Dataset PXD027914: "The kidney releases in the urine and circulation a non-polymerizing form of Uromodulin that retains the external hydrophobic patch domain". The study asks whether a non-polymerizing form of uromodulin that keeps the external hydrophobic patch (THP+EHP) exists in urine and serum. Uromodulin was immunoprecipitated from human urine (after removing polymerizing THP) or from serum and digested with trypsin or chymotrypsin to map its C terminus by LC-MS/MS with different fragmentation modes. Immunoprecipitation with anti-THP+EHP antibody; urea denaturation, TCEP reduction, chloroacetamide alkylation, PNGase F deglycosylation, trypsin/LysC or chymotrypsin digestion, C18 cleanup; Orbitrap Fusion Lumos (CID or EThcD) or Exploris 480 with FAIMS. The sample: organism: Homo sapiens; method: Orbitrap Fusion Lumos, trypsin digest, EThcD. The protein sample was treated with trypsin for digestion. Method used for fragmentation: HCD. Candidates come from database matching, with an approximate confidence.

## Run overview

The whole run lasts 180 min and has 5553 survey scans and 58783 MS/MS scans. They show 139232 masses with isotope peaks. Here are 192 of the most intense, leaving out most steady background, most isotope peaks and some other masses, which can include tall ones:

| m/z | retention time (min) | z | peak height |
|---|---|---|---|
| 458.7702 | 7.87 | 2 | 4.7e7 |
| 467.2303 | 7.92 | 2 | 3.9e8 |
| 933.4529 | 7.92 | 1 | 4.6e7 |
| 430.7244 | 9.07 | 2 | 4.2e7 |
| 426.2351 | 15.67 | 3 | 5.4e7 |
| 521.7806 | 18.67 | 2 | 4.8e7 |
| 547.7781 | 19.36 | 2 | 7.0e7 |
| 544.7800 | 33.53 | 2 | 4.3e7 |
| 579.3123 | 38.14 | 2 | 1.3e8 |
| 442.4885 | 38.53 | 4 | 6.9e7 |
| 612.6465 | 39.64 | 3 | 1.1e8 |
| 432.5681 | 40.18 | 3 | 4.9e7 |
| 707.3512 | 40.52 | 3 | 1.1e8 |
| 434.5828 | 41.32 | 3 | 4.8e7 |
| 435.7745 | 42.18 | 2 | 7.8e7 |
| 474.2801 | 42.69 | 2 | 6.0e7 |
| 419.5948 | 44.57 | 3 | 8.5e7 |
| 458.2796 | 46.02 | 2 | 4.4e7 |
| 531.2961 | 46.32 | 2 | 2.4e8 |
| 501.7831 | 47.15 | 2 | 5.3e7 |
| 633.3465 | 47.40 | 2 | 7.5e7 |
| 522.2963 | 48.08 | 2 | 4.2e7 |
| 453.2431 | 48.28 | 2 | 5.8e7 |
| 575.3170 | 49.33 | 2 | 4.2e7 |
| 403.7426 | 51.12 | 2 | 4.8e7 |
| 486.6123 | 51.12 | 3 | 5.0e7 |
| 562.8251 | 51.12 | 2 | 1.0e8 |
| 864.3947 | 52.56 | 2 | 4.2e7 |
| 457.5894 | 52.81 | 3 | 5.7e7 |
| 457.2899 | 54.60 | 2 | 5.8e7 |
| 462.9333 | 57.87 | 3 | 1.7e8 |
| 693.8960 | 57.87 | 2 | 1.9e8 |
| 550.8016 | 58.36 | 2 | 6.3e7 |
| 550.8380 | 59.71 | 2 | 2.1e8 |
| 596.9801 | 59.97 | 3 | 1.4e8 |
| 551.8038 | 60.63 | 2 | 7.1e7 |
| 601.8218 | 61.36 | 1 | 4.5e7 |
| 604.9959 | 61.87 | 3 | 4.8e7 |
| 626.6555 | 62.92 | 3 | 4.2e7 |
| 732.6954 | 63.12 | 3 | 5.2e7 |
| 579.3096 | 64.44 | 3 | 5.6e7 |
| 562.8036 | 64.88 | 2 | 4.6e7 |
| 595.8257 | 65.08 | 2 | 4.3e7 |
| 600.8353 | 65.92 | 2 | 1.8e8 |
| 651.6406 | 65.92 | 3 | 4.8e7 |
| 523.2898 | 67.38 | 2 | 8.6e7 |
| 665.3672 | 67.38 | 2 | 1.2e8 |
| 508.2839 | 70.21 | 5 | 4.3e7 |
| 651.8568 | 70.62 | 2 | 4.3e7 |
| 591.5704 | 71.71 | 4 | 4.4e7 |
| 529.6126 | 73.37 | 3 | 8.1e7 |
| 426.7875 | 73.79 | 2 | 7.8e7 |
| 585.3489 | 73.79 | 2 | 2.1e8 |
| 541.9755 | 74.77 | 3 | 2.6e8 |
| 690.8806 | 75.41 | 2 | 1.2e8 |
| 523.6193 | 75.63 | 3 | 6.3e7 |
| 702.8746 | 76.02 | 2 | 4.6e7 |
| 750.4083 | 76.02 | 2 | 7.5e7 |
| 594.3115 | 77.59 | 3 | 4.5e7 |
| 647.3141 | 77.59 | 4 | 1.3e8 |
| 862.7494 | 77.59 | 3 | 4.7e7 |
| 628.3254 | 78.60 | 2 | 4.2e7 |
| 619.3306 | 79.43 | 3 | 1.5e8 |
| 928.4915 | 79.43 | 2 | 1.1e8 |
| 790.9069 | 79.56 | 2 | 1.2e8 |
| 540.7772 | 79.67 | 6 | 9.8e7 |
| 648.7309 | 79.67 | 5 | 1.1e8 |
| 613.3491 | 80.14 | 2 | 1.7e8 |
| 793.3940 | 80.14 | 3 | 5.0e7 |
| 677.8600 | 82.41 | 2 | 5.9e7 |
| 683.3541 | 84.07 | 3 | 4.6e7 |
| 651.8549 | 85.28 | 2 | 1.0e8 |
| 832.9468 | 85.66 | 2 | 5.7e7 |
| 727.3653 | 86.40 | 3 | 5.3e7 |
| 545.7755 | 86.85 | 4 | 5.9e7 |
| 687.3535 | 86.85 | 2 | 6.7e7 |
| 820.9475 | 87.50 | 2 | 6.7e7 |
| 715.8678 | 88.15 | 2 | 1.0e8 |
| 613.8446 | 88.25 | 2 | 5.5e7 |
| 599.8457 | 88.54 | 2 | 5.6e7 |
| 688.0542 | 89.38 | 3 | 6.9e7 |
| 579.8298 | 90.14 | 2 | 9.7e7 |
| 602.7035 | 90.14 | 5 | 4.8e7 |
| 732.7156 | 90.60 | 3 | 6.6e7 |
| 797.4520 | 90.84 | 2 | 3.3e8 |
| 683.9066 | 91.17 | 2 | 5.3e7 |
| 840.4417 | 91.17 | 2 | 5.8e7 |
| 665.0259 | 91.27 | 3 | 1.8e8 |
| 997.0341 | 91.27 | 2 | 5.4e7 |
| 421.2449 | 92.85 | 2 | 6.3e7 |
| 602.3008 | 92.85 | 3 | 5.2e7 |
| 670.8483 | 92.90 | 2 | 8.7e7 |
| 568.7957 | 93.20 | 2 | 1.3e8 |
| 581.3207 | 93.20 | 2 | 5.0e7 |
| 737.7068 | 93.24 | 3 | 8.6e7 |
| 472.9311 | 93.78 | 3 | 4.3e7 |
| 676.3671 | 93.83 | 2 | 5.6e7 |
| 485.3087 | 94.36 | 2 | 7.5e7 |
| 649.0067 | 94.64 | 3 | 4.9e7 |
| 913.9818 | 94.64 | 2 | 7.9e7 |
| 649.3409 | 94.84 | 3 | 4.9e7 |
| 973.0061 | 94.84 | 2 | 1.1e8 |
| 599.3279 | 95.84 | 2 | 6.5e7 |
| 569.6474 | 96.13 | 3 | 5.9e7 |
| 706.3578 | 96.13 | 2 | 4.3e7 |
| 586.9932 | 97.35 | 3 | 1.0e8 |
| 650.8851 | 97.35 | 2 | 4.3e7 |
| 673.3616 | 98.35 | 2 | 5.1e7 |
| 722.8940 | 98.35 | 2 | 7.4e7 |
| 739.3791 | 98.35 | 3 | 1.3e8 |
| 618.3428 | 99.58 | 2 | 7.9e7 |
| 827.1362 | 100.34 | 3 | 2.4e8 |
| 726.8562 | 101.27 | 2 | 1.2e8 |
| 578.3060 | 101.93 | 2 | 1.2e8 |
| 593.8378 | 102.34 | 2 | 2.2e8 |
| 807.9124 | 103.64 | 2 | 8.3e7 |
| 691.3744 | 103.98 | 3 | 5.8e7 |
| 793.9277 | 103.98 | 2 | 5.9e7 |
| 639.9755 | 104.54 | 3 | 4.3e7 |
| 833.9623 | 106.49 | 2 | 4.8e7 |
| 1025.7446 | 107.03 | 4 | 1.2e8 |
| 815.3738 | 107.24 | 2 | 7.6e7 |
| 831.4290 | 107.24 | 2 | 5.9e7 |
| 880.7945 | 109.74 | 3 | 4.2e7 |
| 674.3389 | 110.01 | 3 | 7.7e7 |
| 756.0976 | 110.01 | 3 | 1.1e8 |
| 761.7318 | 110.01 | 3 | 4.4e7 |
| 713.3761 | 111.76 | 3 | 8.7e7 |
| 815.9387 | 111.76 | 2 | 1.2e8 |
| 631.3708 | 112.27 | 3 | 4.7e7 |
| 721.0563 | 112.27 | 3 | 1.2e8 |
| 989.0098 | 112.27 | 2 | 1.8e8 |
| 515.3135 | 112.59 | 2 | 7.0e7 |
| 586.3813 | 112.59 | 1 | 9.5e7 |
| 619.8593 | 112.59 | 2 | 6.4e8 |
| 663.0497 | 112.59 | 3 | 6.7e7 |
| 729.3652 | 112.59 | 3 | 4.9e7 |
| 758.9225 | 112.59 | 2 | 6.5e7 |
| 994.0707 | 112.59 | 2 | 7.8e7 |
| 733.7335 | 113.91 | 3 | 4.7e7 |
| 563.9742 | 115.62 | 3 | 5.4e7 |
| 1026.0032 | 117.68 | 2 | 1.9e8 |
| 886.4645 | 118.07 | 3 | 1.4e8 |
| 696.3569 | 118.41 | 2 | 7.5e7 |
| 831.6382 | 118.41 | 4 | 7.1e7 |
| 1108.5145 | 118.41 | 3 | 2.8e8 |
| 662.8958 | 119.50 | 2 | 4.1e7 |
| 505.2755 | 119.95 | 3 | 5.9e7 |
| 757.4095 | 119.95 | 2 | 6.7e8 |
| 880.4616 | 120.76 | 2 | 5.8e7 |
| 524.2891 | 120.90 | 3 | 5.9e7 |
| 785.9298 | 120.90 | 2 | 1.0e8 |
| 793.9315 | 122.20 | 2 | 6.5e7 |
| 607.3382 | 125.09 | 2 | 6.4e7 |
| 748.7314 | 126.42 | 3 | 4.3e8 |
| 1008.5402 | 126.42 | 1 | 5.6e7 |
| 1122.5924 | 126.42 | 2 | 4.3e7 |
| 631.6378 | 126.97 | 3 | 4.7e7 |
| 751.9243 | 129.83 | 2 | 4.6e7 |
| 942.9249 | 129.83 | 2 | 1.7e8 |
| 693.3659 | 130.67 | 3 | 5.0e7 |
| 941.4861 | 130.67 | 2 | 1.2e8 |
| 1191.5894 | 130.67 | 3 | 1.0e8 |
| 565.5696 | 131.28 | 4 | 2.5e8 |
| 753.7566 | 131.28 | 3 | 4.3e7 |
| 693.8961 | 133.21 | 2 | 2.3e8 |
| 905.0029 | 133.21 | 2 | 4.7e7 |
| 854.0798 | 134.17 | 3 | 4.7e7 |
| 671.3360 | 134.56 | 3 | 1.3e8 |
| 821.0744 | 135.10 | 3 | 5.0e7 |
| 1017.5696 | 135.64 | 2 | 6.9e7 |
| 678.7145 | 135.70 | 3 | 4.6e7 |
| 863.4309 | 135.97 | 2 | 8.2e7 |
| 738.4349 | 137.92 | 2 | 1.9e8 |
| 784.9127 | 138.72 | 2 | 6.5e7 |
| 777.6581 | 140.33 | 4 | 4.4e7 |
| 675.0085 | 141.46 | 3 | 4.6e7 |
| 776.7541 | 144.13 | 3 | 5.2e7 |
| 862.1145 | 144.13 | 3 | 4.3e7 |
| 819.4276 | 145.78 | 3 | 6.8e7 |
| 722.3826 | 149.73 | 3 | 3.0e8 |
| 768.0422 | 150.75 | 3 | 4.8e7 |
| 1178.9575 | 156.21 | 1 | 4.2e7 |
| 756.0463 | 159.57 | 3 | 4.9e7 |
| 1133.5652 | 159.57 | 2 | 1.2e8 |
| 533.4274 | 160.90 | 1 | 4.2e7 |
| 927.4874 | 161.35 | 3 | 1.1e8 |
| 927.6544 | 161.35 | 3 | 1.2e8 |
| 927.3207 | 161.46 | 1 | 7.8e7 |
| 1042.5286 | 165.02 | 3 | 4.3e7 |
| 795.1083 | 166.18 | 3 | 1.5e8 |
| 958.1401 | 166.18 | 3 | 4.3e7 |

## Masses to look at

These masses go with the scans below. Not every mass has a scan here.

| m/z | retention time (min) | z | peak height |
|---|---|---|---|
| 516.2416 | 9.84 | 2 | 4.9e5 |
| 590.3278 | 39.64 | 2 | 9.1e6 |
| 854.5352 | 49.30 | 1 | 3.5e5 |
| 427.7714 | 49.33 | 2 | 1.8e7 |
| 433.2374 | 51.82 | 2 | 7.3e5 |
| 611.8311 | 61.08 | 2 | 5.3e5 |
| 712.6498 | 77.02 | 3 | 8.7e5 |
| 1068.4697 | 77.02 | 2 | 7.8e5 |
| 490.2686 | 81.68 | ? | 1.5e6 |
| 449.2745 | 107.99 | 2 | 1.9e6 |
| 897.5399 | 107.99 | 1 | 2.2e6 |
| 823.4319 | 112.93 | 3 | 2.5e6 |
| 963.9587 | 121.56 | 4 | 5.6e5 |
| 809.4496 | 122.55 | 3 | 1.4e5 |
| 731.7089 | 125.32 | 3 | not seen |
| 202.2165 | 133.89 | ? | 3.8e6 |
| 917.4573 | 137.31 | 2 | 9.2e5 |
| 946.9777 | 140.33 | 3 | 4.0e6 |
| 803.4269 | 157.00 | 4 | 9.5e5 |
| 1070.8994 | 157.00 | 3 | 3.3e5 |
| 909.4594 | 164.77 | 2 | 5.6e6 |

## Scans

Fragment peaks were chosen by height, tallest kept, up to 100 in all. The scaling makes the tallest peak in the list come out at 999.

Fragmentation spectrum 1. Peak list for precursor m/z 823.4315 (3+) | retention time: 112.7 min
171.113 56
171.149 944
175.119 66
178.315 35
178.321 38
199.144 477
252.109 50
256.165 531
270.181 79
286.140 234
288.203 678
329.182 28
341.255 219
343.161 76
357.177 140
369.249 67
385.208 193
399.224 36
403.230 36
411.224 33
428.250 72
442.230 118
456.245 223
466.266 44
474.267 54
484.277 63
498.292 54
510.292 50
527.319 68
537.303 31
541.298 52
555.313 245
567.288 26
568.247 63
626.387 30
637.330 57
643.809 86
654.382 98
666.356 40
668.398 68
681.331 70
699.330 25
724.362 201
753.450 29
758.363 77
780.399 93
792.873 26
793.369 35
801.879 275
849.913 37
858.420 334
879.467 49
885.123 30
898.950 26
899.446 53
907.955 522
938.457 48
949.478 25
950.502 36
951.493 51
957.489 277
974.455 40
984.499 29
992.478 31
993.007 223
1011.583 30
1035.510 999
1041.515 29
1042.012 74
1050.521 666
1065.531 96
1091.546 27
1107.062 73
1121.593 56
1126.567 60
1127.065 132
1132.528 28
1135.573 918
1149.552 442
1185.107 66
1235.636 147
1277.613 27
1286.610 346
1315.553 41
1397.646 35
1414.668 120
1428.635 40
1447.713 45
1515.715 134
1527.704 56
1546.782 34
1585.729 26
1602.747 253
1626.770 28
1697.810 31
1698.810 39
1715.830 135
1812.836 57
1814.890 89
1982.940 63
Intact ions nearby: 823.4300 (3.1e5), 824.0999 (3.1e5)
Peak identities:
y1 +R 175.119
y2 +L 288.203
y3 +D 403.230
y4 +A 474.267
y5 +Y 637.330
y6 +S 724.362
y8 +DV 938.457
y9 +P 1035.510
y10 +N 1149.552
y11 +H 1286.610
y11^2 643.809
y12 +Q 1414.668
y13 +T 1515.715
y13^2 758.363
y14 +S 1602.747
y14^2 801.879
y15 +L 1715.830
y15^2 858.420
y16 +V 1814.890
y16^2 907.955
y17^2 +V 957.489
y18^2 +A 993.007
y19^2 +D 1050.521
y20^2 +I 1107.062
y21^2 +G 1135.573
y22^2 +V 1185.107
b2 +VV 199.144
b3 +G 256.165
b4 +I 369.249
b5 +D 484.277
b6 +A 555.313
b7 +V 654.382
b8 +V 753.450
y10-NH3 1132.528
y12-NH3 1397.646
y12-NH3^2 699.330
y14-NH3 1585.729
y14-H2O^2 792.873
y14-NH3^2 793.369
y15-H2O 1697.810
y15-NH3 1698.810
y15-NH3^2 849.913
y16-H2O^2 898.950
y16-NH3^2 899.446
y18-NH3^2 984.499
y19-H2O^2 1041.515
y19-NH3^2 1042.012
y21-H2O^2 1126.567
y21-NH3^2 1127.065
b5-H2O 466.266
b6-H2O 537.303
a2 171.149
a4 341.255
a6 527.319
a7 626.387
int. GI 171.113
int. HN 252.109
int. VGI 270.181
int. GID 286.140
int. GIDA 357.177
int. VGID 385.208
int. IDAV 399.224
ID: VVGIDAVVLSTQHNPDVSYADLR
Estimated confidence: 99%

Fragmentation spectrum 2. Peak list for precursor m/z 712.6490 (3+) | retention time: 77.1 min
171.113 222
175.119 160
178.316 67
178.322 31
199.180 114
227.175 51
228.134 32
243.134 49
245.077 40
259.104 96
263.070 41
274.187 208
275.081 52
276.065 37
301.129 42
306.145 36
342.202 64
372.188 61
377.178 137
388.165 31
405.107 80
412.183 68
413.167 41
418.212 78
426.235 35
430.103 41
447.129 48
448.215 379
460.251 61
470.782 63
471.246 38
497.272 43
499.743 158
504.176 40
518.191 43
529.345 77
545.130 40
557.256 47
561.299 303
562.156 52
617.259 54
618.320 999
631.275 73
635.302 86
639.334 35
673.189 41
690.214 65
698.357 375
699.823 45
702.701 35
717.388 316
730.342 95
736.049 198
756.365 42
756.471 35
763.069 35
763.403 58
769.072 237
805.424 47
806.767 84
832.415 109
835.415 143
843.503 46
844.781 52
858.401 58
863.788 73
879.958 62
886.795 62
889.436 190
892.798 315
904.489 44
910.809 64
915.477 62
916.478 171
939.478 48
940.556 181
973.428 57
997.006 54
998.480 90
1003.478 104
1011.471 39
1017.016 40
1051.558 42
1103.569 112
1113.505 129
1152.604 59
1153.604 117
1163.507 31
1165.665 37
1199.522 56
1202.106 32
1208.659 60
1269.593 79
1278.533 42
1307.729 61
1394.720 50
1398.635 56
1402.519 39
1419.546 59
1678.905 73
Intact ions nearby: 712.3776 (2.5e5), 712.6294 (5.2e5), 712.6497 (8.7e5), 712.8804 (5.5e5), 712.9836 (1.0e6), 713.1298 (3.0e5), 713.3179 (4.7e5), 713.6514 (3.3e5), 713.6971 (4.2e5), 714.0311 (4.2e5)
Peak identities:
y1 +R 175.119
y3 +SD 377.178
y4 +A 448.215
y5 +L 561.299
y6 +G 618.320
y7 +V 717.388
y8 +D 832.415
y9 +G 889.436
y10 +N 1003.478
y11 +C[Carbamidomethyl] 1163.507
y12 +D 1278.533
b2 +LL 227.175
b3 +D 342.202
b4 +E 471.246
b5 +C[Carbamidomethyl] 631.275
b6 +V 730.342
b7 +Q 858.401
b8 +D 973.428
b12 1419.546
b12-NH3 1402.519
a2 199.180
int. C[Carbamidomethyl]VQ 388.165
int. DEC[Carbamidomethyl] 405.107
int. DC[Carbamidomethyl]NG 447.129
int. DEC[Carbamidomethyl]V 504.176
int. LDEC[Carbamidomethyl] 518.191
ID: LLDEC[Carbamidomethyl]VQDC[Carbamidomethyl]NGDVGLASDR
Estimated confidence: 99%
Probable second peptide in the scan: VASGNLVTARPIGVLEGVDYHHTGEVR, 4+, precursor 712.38. Ions: b2 171.113, y2 274.187, y4 460.251, y6 698.357, y7 835.415, y8 998.480, y9 1113.505, y11 1269.593, y12 1398.635

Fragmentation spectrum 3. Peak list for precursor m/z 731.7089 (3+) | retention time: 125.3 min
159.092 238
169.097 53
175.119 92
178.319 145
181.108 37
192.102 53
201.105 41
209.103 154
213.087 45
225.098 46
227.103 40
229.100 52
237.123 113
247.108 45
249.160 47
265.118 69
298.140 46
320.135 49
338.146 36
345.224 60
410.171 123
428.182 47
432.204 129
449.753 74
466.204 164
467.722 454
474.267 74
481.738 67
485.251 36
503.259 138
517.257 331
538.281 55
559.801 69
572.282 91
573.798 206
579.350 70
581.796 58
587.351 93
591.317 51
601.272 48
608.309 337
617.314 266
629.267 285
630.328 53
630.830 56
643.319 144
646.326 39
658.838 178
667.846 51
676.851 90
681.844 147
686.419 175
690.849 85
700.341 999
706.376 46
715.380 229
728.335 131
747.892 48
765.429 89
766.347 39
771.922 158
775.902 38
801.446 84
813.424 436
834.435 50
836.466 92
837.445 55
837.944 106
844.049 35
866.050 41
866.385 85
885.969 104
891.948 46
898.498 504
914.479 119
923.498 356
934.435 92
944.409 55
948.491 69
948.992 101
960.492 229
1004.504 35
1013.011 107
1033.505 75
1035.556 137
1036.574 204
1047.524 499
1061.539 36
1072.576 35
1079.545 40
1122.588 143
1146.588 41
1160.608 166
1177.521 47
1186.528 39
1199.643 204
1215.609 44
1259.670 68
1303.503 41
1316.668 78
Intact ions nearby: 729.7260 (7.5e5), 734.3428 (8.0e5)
Peak identities:
y1 +R 175.119
y3 +YF 485.251
y4 +S 572.282
y5 +A 643.319
y6 +G 700.341
y7 +L 813.424
y8 +F 960.492
y9 +S 1047.524
y10 +L 1160.608
y11 +V 1259.670
y14^2 +RHD 834.435
y15^2 +D 891.948
y16^2 +L 948.491
y17^2 +E 1013.011
y18^2 +P 1061.539
b2 +AP 169.097
b3 +E 298.140
b8 934.435
b8^2 467.722
b9 +V 1033.505
b9^2 517.257
b10 +L 1146.588
b10^2 573.798
b11^2 +S 617.314
b12^2 +F 690.849
b14^2 +LG 775.902
y17-NH3^2 1004.504
b11-H2O 1215.609
b11-H2O^2 608.309
b12-H2O^2 681.844
int. PE 227.103
y16^2 M+1 948.992
ID: APELDRHDVLSFLGASYFR
Estimated confidence: 90%

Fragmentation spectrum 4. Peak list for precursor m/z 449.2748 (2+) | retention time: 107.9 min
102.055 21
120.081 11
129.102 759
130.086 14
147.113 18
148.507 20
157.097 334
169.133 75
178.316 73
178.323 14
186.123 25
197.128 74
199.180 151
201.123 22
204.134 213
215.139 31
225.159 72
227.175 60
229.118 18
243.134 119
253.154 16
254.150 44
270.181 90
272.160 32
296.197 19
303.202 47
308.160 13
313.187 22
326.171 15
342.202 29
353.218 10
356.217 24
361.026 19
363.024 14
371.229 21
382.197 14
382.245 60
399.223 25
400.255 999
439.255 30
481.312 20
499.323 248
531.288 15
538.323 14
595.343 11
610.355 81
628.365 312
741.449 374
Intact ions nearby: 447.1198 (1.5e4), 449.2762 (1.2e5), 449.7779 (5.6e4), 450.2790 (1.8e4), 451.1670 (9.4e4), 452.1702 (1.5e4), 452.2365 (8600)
Peak identities:
y1 +K 147.113
y2 +G 204.134
y3 +V 303.202
y4 +P 400.255
y5 +V 499.323
y6 +E 628.365
y7 +L 741.449
y7^2 371.229
b1 +[Carbamyl]-I 157.097
b2 +L 270.181
b3 +E 399.223
b5 +VP 595.343
y1-NH3 130.086
y2-H2O 186.123
y4-H2O 382.245
y6-H2O 610.355
a1 129.102
int. VP-CO 169.133
int. VP 197.128
int. EV-CO 201.123
int. LE-CO 215.139
int. EV 229.118
int. LE 243.134
int. PVG 254.150
int. VPV 296.197
int. EVP-H2O 308.160
int. EVP 326.171
int. LEV 342.202
int. VPVG 353.218
int. LEVP 439.255
imm(E) 102.055
ID: [Carbamyl]-ILEVPVGK
Estimated confidence: 85%

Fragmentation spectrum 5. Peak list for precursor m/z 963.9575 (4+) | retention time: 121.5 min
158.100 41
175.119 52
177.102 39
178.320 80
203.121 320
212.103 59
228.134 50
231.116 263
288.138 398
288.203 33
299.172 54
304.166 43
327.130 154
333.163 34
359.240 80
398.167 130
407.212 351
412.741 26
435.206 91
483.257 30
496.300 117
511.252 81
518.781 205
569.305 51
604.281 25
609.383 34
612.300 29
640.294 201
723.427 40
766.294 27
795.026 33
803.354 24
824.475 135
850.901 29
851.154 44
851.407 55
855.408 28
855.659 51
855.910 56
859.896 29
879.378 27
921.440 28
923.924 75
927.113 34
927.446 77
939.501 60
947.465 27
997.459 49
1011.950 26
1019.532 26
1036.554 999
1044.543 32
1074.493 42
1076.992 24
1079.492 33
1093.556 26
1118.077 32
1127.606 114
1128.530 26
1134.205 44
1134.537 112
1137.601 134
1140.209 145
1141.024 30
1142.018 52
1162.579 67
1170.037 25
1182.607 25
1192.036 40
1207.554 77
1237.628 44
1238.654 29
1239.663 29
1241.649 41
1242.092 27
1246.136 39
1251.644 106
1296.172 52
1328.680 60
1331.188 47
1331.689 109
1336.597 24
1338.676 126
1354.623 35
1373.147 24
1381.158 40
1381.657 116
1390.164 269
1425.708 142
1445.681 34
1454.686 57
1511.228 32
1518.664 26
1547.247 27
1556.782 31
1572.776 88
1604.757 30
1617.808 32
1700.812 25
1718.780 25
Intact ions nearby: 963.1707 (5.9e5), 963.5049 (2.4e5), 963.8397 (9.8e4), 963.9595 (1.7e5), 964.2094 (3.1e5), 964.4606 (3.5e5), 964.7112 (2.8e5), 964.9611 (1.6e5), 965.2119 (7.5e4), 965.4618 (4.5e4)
Peak identities:
y1 +R 175.119
y2 +L 288.203
y3 +A 359.240
y4 +H 496.300
y5 +I 609.383
y6 +N 723.427
y7 +T 824.475
y7^2 412.741
y8 +D 939.501
y9 +P 1036.554
y9^2 518.781
y10 +T 1137.601
y10^2 569.305
y11 +N 1251.644
y12 +S 1338.676
y13 +S 1425.708
y14 +F 1572.776
y20^2 1093.556
y22^2 +C[Carbamidomethyl]H 1242.092
y25^2 +PAQ 1390.164
y25^3 927.113
y26^2 +E 1454.686
y27^2 +L 1511.228
y31^3 1140.209
b2 +MV 231.116
b3 +G 288.138
b4 +F 435.206
b10 1074.493
b20^2 1076.992
b21^2 +Q 1141.024
y9-NH3 1019.532
y25-H2O^2 1381.158
y25-NH3^2 1381.657
y26-H2O^2 1445.681
b9-H2O 927.446
a2 203.121
a4 407.212
int. PN 212.103
int. NI 228.134
int. VGF 304.166
int. PND 327.130
int. PNDA 398.167
int. PNDAL 511.252
int. PNDALE 640.294
ID: MVGFPNDALEPAQC[Carbamidomethyl]HGDLSLQFSSNTPDTNIHALR
Estimated confidence: 99%

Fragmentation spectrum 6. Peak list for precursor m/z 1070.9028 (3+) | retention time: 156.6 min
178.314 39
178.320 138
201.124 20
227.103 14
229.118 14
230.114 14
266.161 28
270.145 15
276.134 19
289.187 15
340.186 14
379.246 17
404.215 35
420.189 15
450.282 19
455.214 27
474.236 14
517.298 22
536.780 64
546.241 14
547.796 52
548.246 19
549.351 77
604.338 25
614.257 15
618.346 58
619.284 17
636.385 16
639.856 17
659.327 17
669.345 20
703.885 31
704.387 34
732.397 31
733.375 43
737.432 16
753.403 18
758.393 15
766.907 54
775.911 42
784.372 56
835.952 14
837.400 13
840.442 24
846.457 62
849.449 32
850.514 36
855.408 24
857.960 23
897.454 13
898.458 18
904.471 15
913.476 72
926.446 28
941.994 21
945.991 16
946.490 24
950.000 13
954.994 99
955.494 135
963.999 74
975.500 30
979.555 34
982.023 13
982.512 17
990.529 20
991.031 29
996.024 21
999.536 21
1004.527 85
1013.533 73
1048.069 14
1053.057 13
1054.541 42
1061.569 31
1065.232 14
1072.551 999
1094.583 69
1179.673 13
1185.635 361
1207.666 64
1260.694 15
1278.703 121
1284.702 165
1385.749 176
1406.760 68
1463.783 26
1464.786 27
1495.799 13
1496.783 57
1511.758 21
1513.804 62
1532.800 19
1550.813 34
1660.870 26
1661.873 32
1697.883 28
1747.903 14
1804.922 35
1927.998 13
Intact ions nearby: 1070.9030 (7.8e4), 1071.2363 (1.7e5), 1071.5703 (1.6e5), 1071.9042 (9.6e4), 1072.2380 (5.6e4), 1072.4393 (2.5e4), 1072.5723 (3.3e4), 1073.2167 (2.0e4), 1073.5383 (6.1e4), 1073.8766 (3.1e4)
Peak identities:
y3 +AAK 289.187
y4 +D 404.215
y5 +L 517.298
y6 +T 618.346
y7 +D 733.375
y8 +I 846.457
y9 +E 975.500
y10 +P 1072.551
y10^2 536.780
y11 +I 1185.635
y12 +V 1284.702
y13 +T 1385.749
y14 +Q 1513.804
y15 +F 1660.870
y16 +S 1747.903
y17 +G 1804.922
y28^3 982.512
b2 +HK 266.161
b3 +L 379.246
b4 +A 450.282
b5 +V 549.351
b6 +S 636.385
b7 +T 737.432
b8 +L 850.514
b9 +E 979.555
b10 +D 1094.583
b10^2 547.796
b11 +L 1207.666
b11^2 604.338
b12 +A 1278.703
b12^2 639.856
b13 +Q 1406.760
b13^2 703.885
b14 +G 1463.783
b14^2 732.397
b15 +S 1550.813
b15^2 775.911
b16 +F 1697.883
b16^2 849.449
b17^2 +Q 913.476
b18^2 +T 963.999
b19^2 +V 1013.533
b29^2 1532.800
y2-NH3 201.124
y10-H2O 1054.541
y14-H2O 1495.799
y14-NH3 1496.783
b12-H2O 1260.694
b15-H2O^2 766.907
b16-H2O^2 840.442
b17-H2O^2 904.471
b18-H2O^2 954.994
b18-NH3^2 955.494
b19-H2O^2 1004.527
b20-NH3^2 1061.569
a11 1179.673
prec-NH3^3 1065.232
int. PE 227.103
int. DL 229.118
int. QT 230.114
int. FQ 276.134
int. IPE 340.186
int. QGSF 420.189
int. PEID 455.214
int. PEIDTL 669.345
b13^2 M+1 704.387
b14 M+1 1464.786
y15 M+1 1661.873
ID: HKLAVSTLEDLAQGSFQTVIPEIDTLDAAK
Estimated confidence: 99%

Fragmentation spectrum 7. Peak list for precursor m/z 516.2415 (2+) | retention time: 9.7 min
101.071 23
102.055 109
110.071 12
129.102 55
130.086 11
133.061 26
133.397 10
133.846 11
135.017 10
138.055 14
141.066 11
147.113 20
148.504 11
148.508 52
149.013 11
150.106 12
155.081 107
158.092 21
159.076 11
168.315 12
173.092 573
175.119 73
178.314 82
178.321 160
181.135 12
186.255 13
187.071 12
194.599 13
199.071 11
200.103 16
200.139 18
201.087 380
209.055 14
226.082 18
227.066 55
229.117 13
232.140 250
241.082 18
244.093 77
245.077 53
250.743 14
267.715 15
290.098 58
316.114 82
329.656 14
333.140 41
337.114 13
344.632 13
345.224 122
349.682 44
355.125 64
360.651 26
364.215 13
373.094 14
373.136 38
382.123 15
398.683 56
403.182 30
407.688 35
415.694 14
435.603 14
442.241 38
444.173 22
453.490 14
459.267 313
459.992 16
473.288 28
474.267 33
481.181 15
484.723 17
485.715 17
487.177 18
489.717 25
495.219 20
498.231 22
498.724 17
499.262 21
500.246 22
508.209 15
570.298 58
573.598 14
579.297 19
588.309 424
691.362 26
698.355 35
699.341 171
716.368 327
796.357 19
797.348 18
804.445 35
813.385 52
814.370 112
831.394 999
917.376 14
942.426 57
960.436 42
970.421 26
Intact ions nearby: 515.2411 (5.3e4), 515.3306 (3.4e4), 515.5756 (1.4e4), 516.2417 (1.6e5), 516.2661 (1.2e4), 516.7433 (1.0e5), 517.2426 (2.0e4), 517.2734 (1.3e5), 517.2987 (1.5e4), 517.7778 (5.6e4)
Peak identities:
y1 +R 175.119
y2 +G 232.140
y3 +L 345.224
y4 +N 459.267
y5 +E 588.309
y6 +Q 716.368
y7 +D 831.394
y8 +E 960.436
b2 +AE 201.087
b3 +D 316.114
b4 +Q 444.173
y1-NH3 158.092
y4-NH3 442.241
y5-H2O 570.298
y6-H2O 698.355
y6-NH3 699.341
y6-H2O^2 349.682
y7-H2O 813.385
y7-NH3 814.370
y7-NH3^2 407.688
y8-H2O 942.426
a2 173.092
int. ED-H2O 227.066
int. DQ 244.093
int. ED 245.077
int. EDQ-H2O 355.125
int. EDQ 373.136
int. DQEN 487.177
imm(Q) 101.071
imm(E) 102.055
ID: AEDQENLGR
Estimated confidence: 99%

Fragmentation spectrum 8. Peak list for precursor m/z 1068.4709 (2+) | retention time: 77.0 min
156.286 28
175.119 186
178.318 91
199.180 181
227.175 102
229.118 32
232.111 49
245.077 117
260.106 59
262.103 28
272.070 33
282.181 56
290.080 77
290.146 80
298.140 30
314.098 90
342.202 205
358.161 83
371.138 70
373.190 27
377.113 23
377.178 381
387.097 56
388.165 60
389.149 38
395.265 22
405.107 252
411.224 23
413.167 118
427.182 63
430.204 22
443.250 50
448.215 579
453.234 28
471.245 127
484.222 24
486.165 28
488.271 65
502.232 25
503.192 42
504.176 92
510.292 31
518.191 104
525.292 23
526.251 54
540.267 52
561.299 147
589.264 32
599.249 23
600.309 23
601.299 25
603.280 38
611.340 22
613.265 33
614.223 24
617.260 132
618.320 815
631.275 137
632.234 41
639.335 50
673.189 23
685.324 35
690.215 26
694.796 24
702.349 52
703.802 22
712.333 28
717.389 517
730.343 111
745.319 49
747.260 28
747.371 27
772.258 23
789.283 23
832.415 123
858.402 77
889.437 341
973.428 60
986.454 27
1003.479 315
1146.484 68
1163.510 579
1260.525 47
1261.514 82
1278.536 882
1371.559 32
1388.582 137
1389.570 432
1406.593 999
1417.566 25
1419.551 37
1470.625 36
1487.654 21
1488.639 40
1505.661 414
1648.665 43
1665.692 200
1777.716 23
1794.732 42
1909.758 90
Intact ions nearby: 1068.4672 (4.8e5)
Same neutral mass as scan 2, in a different charge state and at about the same time. Recurring here: that scan's y5, y6, y7, y8, y9, y10, y11 and y12.
Peak identities:
y1 +R 175.119
y2 +D 290.146
y3 +S 377.178
y4 +A 448.215
y5 +L 561.299
y6 +G 618.320
y7 +V 717.389
y8 +D 832.415
y9 +G 889.437
y10 +N 1003.479
y11 +C[Carbamidomethyl] 1163.510
y12 +D 1278.536
y13 +Q 1406.593
y13^2 703.802
y14 +V 1505.661
y15 +C[Carbamidomethyl] 1665.692
y16 +E 1794.732
y17 +D 1909.758
b2 +LL 227.175
b3 +D 342.202
b4 +E 471.245
b5 +C[Carbamidomethyl] 631.275
b6 +V 730.343
b7 +Q 858.402
b8 +D 973.428
b12 1419.551
y4-H2O 430.204
y6-H2O 600.309
y6-NH3 601.299
y10-NH3 986.454
y11-NH3 1146.484
y12-H2O 1260.525
y12-NH3 1261.514
y13-H2O 1388.582
y13-NH3 1389.570
y13-H2O^2 694.796
y14-H2O 1487.654
y14-NH3 1488.639
y15-NH3 1648.665
y16-NH3 1777.716
b4-H2O 453.234
b5-H2O 613.265
b6-H2O 712.333
a2 199.180
a4 443.250
a5 603.280
a6 702.349
int. LD 229.118
int. C[Carbamidomethyl]V-CO 232.111
int. DE 245.077
int. C[Carbamidomethyl]V 260.106
int. EC[Carbamidomethyl]-H2O 272.070
int. EC[Carbamidomethyl] 290.080
int. LDE 358.161
int. EC[Carbamidomethyl]V-H2O 371.138
int. DEC[Carbamidomethyl]-H2O 387.097
int. C[Carbamidomethyl]VQ 388.165
int. EC[Carbamidomethyl]V 389.149
int. DEC[Carbamidomethyl] 405.107
int. C[Carbamidomethyl]VQD 503.192
int. DEC[Carbamidomethyl]V 504.176
int. LDEC[Carbamidomethyl] 518.191
ID: LLDEC[Carbamidomethyl]VQDC[Carbamidomethyl]NGDVGLASDR
Estimated confidence: 99%

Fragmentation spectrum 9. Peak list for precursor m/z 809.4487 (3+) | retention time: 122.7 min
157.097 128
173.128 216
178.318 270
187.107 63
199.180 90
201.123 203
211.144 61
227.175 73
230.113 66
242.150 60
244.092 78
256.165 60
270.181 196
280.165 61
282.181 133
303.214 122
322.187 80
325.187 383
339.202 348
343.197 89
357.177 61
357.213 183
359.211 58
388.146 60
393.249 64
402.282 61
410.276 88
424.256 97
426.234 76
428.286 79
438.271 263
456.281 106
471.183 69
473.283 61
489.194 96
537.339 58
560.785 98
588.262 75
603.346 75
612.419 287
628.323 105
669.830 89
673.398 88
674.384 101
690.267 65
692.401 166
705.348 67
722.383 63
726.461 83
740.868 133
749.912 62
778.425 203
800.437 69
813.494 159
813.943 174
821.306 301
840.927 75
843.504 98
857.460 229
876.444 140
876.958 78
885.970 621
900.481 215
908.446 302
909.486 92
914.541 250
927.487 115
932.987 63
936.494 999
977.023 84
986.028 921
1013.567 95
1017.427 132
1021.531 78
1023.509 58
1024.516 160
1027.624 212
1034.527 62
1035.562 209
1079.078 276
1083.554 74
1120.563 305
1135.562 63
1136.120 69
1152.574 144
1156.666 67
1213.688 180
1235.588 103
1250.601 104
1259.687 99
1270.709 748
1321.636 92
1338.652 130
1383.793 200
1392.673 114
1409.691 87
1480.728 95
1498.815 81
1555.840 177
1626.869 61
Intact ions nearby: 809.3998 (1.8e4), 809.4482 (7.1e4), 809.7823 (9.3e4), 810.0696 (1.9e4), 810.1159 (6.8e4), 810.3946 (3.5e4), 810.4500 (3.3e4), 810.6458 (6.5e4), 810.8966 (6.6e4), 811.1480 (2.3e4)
Peak identities:
y2 +RK 303.214
y3 +V 402.282
y5 +PI 612.419
y6 +N 726.461
y7 +S 813.494
y8 +T 914.541
y9 +L 1027.624
y10 +E 1156.666
y11 +G 1213.688
y12 +G 1270.709
y13 +I 1383.793
y13^2 692.401
y14 +D 1498.815
y14^2 749.912
y15 +G 1555.840
y15^2 778.425
y16 +A 1626.869
y16^2 813.943
y17^2 +S 857.460
y18^2 +G 885.970
y19^2 +T 936.494
y20^2 +V 986.028
y21^2 +V 1035.562
y22^2 +S 1079.078
b2 +GV 157.097
b3 +L 270.181
b4 +S 357.213
b5 +V 456.281
y18-H2O^2 876.958
y19-H2O^2 927.487
y20-H2O^2 977.023
b4-H2O 339.202
b5-H2O 438.271
b6-H2O 537.339
a5 428.286
int. LS-CO 173.128
int. SV 187.107
int. LS 201.123
int. PI 211.144
int. AGD 244.092
int. NPI 325.187
int. AGDI 357.177
int. NPIV 424.256
ID: GVLSVVTGSAGDIGGELTSNPIVRK
Estimated confidence: 99%

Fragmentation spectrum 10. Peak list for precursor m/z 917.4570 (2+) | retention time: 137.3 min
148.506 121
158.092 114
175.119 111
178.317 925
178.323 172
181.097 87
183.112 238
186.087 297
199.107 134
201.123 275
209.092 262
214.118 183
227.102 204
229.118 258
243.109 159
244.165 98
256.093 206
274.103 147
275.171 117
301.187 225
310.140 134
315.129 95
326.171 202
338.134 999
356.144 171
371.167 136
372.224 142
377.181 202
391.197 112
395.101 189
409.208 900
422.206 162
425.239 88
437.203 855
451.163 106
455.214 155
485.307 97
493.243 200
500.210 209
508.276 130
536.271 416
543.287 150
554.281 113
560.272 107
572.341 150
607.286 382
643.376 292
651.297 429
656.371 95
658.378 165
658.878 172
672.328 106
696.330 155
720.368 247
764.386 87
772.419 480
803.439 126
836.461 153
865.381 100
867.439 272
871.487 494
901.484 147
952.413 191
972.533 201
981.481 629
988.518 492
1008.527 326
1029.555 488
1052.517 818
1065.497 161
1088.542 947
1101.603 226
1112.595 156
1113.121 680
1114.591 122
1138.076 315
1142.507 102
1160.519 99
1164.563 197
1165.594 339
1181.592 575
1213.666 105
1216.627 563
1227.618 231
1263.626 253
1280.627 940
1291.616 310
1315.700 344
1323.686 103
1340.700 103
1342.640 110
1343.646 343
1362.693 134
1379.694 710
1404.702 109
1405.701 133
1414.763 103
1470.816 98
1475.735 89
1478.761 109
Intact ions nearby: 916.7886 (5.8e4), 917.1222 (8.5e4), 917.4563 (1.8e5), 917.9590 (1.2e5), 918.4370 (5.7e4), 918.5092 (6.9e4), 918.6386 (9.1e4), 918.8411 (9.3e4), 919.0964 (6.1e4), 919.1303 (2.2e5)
Peak identities:
y3 +GAK 275.171
y4 +M[Oxidation] 422.206
y5 +A 493.243
y6 +N 607.286
y7 +L 720.368
y8 +F 867.439
y9 +N 981.481
y10 +A 1052.517
y11 +L 1165.594
y12 +D 1280.627
y13 +V 1379.694
y14 +V 1478.761
b2 +EP 227.102
b3 +E 356.144
b4 +V 455.214
b5 +V 554.281
b11 1227.618
y2-NH3 201.123
y6-CH4SO 543.287
y7-CH4SO 656.371
y8-CH4SO 803.439
y10-CH4SO 988.518
y11-CH4SO 1101.603
y12-CH4SO 1216.627
y13-CH4SO 1315.700
y14-CH4SO 1414.763
b2-H2O 209.092
b3-H2O 338.134
b4-H2O 437.203
b5-H2O 536.271
b6-H2O 651.297
b7-H2O 764.386
a2 199.107
int. PEV 326.171
int. PEVV 425.239
ID: EPEVVDLANFLNAM[Oxidation]GAK
Estimated confidence: 99%

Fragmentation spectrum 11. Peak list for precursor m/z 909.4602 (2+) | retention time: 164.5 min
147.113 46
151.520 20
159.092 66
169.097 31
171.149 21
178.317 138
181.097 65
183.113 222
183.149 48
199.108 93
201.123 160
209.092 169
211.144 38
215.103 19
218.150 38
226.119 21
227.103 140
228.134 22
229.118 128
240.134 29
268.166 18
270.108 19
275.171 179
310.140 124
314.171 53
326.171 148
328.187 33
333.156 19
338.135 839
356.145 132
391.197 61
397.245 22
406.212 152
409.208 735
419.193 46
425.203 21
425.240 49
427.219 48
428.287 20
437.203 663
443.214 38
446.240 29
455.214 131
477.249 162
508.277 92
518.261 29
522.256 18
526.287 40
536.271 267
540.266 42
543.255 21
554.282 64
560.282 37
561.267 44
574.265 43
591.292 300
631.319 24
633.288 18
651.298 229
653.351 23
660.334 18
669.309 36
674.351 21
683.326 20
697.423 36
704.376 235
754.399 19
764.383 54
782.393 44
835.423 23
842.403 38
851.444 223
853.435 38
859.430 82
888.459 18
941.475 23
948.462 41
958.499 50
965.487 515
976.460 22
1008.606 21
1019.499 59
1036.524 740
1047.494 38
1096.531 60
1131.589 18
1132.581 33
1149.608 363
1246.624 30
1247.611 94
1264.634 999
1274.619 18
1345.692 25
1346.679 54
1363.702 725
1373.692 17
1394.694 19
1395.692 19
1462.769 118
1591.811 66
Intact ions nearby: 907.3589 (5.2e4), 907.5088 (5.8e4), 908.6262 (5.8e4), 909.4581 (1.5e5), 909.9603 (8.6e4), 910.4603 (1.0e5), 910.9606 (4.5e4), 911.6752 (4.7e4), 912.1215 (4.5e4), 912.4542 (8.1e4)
Against scan 10, this peptide measures about 15.99 Da lighter. The peaks in common include scan 10's b2, b3, b4, b5 and y3. Shifted by that mass: that scan's y4 to 406.212, y5 to 477.249, y6 to 591.292, y7 to 704.376, y8 to 851.444.
Peak identities:
y1 +K 147.113
y2 +A 218.150
y3 +G 275.171
y4 +M 406.212
y5 +A 477.249
y6 +N 591.292
y7 +L 704.376
y8 +F 851.444
y9 +N 965.487
y10 +A 1036.524
y11 +L 1149.608
y12 +D 1264.634
y13 +V 1363.702
y14 +V 1462.769
y15 +E 1591.811
b2 +EP 227.103
b3 +E 356.145
b4 +V 455.214
b5 +V 554.282
b6 +D 669.309
b7 +L 782.393
b8 +A 853.435
y2-NH3 201.123
y6-NH3 574.265
y9-NH3 948.462
y10-NH3 1019.499
y11-NH3 1132.581
y12-H2O 1246.624
y12-NH3 1247.611
y13-H2O 1345.692
y13-NH3 1346.679
b2-H2O 209.092
b3-H2O 338.135
b4-H2O 437.203
b5-H2O 536.271
b6-H2O 651.298
b7-H2O 764.383
b8-H2O 835.423
b10-H2O 1096.531
b13-H2O 1394.694
a2 199.108
a4 427.219
a5 526.287
a7 754.399
int. VD 215.103
int. LN 228.134
int. EV 229.118
int. VVD 314.171
int. PEV 326.171
int. EVV 328.187
int. ANF 333.156
int. PEVV 425.240
int. EVVD 443.214
int. LANF 446.240
int. PEVVD 540.266
int. PEVVDL 653.351
b13-H2O M+1 1395.692
ID: EPEVVDLANFLNAMGAK
Estimated confidence: 99%

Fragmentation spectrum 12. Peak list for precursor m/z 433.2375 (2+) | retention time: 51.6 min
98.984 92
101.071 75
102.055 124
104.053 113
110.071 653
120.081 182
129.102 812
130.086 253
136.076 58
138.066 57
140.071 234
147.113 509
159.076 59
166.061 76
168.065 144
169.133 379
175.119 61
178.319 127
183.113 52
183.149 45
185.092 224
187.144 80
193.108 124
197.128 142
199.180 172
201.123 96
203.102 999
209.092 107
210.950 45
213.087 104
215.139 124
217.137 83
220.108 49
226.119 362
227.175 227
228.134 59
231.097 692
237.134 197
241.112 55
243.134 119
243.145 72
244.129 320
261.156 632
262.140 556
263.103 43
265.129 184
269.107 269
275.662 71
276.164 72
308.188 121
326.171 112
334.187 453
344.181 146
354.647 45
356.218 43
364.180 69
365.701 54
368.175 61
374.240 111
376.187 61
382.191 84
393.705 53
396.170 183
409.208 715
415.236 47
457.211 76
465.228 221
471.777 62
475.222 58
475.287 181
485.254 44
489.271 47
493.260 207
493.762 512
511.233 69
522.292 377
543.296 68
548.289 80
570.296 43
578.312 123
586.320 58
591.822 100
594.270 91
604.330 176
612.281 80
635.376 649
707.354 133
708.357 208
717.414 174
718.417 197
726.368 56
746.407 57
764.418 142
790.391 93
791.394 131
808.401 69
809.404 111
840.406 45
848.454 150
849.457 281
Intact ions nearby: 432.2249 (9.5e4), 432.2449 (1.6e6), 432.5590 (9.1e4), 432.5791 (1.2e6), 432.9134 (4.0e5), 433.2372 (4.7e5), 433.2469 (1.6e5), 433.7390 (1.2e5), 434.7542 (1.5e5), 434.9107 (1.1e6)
Peak identities:
y1 +K 147.113
y2 +D 262.140
y3 +F 409.208
y4 +L 522.292
y5 +I 635.376
y6 +E 764.418
b2 +TE 231.097
b3 +I 344.181
b5 +LF 604.330
y1-H2O 129.102
y1-NH3 130.086
y2-H2O 244.129
y6-H2O 746.407
b2-H2O 213.087
b3-H2O 326.171
b5-H2O 586.320
a2 203.102
int. EIL 356.218
int. LFD 376.187
int. ILFD 489.271
imm(E) 102.055
imm(F) 120.081
ID: TEILFDK
Estimated confidence: 50%
Could also be: TELLFDK 50%
Probable second peptide in the scan: IPVHMIETINK, 3+, precursor 432.24. Ions: y2 261.156, y3 374.240, y4 475.287, b5 578.312, y6 717.414, y7 848.454

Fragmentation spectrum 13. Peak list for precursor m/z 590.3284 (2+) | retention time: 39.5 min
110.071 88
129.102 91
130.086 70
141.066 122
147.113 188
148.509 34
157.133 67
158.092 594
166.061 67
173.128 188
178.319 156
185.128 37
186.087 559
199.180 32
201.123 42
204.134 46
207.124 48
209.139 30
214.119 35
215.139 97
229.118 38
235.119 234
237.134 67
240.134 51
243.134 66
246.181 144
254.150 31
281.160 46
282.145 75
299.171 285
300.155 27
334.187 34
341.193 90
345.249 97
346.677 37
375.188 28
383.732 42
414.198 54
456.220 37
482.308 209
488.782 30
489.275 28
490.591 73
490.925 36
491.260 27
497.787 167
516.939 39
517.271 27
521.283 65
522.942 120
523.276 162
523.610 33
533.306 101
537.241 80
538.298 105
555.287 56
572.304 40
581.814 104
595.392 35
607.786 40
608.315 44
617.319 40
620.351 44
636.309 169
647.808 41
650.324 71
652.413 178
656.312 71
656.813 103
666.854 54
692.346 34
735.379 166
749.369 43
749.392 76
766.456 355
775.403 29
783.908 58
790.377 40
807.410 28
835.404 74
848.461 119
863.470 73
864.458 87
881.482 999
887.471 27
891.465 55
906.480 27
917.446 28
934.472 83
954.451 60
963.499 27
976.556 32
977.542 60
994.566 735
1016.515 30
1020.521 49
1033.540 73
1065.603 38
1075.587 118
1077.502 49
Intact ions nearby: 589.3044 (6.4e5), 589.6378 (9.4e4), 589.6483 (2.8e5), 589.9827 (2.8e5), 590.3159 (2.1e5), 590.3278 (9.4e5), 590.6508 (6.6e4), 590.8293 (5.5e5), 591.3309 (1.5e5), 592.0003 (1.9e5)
Peak identities:
y1 +K 147.113
y2 +V 246.181
y3 +V 345.249
y4 +H 482.308
y5 +L 595.392
y6 +G 652.413
y7 +N 766.456
y7^2 383.732
y8 +D 881.482
y9 +L 994.566
y9^2 497.787
y10 +A 1065.603
y10^2 533.306
b2 +NA 186.087
b3 +L 299.171
b4 +D 414.198
b8 835.404
b9 +V 934.472
b10 +V 1033.540
b10^2 517.271
y1-H2O 129.102
y1-NH3 130.086
y8-H2O 863.470
y8-NH3 864.458
y9-H2O 976.556
y9-NH3 977.542
y9-H2O^2 488.782
y9-NH3^2 489.275
b3-H2O 281.160
b3-NH3 282.145
b9-NH3 917.446
b10-NH3 1016.515
a2 158.092
a8 807.410
a9 906.480
prec-NH3^2 581.814
int. AL-CO 157.133
int. AL 185.128
int. LD-CO 201.123
int. HV-CO 209.139
int. LD 229.118
int. HV 237.134
int. ALD 300.155
imm(H) 110.071
ID: NALDNGLHVVK
Estimated confidence: 99%

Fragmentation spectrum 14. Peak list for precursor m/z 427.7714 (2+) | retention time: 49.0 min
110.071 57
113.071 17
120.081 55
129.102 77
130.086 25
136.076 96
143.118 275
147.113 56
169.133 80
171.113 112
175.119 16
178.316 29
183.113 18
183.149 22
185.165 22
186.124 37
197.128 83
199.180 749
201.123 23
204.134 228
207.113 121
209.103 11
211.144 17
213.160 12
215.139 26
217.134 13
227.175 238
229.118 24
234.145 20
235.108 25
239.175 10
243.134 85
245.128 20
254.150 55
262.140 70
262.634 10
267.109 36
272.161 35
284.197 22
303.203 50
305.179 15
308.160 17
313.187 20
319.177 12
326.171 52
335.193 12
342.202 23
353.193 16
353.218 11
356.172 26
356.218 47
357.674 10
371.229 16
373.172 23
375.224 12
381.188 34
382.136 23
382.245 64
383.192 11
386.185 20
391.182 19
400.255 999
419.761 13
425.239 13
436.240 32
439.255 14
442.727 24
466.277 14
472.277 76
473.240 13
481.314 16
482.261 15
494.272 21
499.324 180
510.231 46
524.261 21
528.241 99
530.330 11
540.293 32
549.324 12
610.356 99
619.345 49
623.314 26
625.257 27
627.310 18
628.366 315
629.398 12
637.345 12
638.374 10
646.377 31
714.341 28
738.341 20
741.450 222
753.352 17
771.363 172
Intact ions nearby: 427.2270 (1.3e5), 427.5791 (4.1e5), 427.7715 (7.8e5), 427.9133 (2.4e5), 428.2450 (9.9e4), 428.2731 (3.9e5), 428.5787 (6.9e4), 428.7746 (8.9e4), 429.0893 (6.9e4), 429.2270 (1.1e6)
Relative to scan 4, this peptide measures about 43.01 Da lighter. The peaks in common include scan 4's y1, y2, y3, y4, y5, y6, y7 and y7^2. Shifted by that mass: scan 4's b2 to 227.175, b3 to 356.218.
Peak identities:
y1 +K 147.113
y2 +G 204.134
y3 +V 303.203
y4 +P 400.255
y5 +V 499.324
y6 +E 628.366
y7 +L 741.450
y7^2 371.229
b2 +IL 227.175
b3 +E 356.218
y1-H2O 129.102
y1-NH3 130.086
y2-H2O 186.124
y4-H2O 382.245
y6-H2O 610.356
a2 199.180
int. VP-CO 169.133
int. VP 197.128
int. EV-CO 201.123
int. LE-CO 215.139
int. EV 229.118
int. LE 243.134
int. PVG 254.150
int. EVP-H2O 308.160
int. EVP 326.171
int. LEV 342.202
int. VPVG 353.218
int. EVPV 425.239
int. LEVP 439.255
ID: ILEVPVGK
Estimated confidence: 99%
Probable second peptide in the scan: AVILLGSVHEDK, 3+, precursor 427.58. Ions: b2 171.113, y2 262.140, b3 284.197, y3 391.182, y4 528.241, y5 627.310, y6 714.341, y7 771.363

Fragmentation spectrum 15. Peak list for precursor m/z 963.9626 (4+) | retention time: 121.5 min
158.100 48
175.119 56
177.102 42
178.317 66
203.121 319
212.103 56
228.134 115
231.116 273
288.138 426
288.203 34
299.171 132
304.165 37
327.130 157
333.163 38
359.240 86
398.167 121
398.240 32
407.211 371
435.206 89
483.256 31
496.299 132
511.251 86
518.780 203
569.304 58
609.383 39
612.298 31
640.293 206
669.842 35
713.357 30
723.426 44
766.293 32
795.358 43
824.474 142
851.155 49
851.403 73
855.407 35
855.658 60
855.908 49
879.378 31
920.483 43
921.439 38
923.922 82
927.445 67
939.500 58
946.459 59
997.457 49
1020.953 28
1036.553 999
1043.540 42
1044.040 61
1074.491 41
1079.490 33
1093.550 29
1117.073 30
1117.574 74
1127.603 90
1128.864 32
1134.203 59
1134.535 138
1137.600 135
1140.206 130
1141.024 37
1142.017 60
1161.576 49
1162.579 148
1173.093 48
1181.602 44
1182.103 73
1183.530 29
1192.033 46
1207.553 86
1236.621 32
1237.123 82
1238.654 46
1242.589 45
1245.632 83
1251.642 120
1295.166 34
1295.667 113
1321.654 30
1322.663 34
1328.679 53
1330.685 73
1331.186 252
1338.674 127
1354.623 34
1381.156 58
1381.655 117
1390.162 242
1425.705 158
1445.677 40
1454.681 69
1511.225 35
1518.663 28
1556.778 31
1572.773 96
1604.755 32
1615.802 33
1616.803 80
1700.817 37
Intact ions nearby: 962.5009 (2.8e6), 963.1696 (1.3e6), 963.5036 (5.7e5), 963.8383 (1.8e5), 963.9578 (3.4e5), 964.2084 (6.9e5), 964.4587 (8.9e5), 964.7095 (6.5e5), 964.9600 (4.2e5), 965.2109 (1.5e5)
Same precursor as scan 5 and at about the same time. The peaks in common include that scan's y12, y13, y14, y20^2, y25^2, y26^2, y27^2 and y31^3.
Peak identities:
y1 +R 175.119
y2 +L 288.203
y3 +A 359.240
y4 +H 496.299
y5 +I 609.383
y6 +N 723.426
y7 +T 824.474
y8 +D 939.500
y9 +P 1036.553
y9^2 518.780
y10 +T 1137.600
y10^2 569.304
y11 +N 1251.642
y12 +S 1338.674
y12^2 669.842
y13 +S 1425.705
y13^2 713.357
y14 +F 1572.773
y20^2 1093.550
y25^2 1390.162
y26^2 +E 1454.681
y27^2 +L 1511.225
y31^3 1140.206
b2 +MV 231.116
b3 +G 288.138
b4 +F 435.206
b10 1074.491
b12 +PA 1242.589
b21^2 1141.024
y12-NH3 1321.654
y25-H2O^2 1381.156
y25-NH3^2 1381.655
y26-H2O^2 1445.677
b9-H2O 927.445
a2 203.121
a4 407.211
int. PN 212.103
int. NI 228.134
int. VGF 304.165
int. PND 327.130
int. PNDA 398.167
int. PNDAL 511.251
int. PNDALE 640.293
y12-NH3 M+1 1322.663
ID: MVGFPNDALEPAQC[Carbamidomethyl]HGDLSLQFSSNTPDTNIHALR
Estimated confidence: 99%

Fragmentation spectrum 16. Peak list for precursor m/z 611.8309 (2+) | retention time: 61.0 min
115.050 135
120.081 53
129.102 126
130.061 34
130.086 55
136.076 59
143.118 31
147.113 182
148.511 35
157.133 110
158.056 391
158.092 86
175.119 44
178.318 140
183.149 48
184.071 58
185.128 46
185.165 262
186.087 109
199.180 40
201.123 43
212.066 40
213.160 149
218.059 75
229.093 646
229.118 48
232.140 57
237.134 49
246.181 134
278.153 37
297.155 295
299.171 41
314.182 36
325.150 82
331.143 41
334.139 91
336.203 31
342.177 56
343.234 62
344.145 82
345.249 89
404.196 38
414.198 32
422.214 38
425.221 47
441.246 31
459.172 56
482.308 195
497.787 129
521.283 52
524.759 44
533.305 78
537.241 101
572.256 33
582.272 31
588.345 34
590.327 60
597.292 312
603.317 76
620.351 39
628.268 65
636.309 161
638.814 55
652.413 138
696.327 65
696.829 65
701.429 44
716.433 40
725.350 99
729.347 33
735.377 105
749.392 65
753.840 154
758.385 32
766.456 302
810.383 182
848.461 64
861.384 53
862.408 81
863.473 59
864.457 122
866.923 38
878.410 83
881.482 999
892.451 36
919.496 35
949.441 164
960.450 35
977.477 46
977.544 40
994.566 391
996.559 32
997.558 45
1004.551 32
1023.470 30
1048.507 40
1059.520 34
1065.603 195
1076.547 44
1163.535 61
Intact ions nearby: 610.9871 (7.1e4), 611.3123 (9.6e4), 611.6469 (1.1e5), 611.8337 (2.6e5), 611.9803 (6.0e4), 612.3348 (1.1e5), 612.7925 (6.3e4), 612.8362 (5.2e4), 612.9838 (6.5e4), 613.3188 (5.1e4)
Relative to scan 13, this peptide measures about 43.01 Da heavier. Recurring here: that scan's y4, y6, y7, y8, y9, y9^2, y10 and y10^2. Moved by the same mass: that scan's b2 to 229.093, b3 to 342.177, b8 to 878.410, b9 to 977.477, b10 to 1076.547.
Peak identities:
y1 +K 147.113
y2 +V 246.181
y3 +V 345.249
y4 +H 482.308
y6 +GL 652.413
y7 +N 766.456
y8 +D 881.482
y8^2 441.246
y9 +L 994.566
y9^2 497.787
y10 +A 1065.603
y10^2 533.305
b1 +[Carbamyl]-N 158.056
b2 +A 229.093
b3 +L 342.177
b6 +DNG 628.268
b8 +LH 878.410
b9 +V 977.477
b10 +V 1076.547
y1-H2O 129.102
y1-NH3 130.086
y8-H2O 863.473
y8-NH3 864.457
y9-NH3 977.544
b2-NH3 212.066
b3-NH3 325.150
b8-NH3 861.384
b9-NH3 960.450
b10-NH3 1059.520
a1 130.061
a3 314.182
prec-NH3^2 603.317
int. AL-CO 157.133
int. AL 185.128
int. LD-CO 201.123
int. LD 229.118
int. HV 237.134
int. HVV 336.203
int. ALDN 414.198
int. NGLH 422.214
ID: [Carbamyl]-NALDNGLHVVK
Estimated confidence: 75%

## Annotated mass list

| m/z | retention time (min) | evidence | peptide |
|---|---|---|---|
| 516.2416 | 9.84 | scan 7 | AEDQENLGR |
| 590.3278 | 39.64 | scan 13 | NALDNGLHVVK |
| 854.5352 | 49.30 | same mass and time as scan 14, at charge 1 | ILEVPVGK |
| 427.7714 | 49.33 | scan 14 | ILEVPVGK |
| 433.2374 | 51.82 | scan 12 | TEILFDK (I or L uncertain) |
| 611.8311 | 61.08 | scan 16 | [Carbamyl]-NALDNGLHVVK (uncertain) |
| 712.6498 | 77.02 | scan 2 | LLDEC[Carbamidomethyl]VQDC[Carbamidomethyl]NGDVGLASDR |
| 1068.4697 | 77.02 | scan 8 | LLDEC[Carbamidomethyl]VQDC[Carbamidomethyl]NGDVGLASDR |
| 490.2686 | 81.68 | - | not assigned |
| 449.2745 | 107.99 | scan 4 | [Carbamyl]-ILEVPVGK |
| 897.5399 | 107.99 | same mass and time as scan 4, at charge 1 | [Carbamyl]-ILEVPVGK |
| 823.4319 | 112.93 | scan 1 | VVGIDAVVLSTQHNPDVSYADLR |
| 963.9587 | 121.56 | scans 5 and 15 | MVGFPNDALEPAQC[Carbamidomethyl]HGDLSLQFSSNTPDTNIHALR |
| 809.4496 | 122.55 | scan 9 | GVLSVVTGSAGDIGGELTSNPIVRK |
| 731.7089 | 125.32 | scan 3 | APELDRHDVLSFLGASYFR |
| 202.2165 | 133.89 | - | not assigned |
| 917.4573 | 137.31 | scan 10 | EPEVVDLANFLNAM[Oxidation]GAK |
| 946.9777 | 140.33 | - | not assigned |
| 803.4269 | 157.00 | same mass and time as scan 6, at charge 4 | HKLAVSTLEDLAQGSFQTVIPEIDTLDAAK |
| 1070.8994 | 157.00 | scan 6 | HKLAVSTLEDLAQGSFQTVIPEIDTLDAAK |
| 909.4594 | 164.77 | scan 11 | EPEVVDLANFLNAMGAK |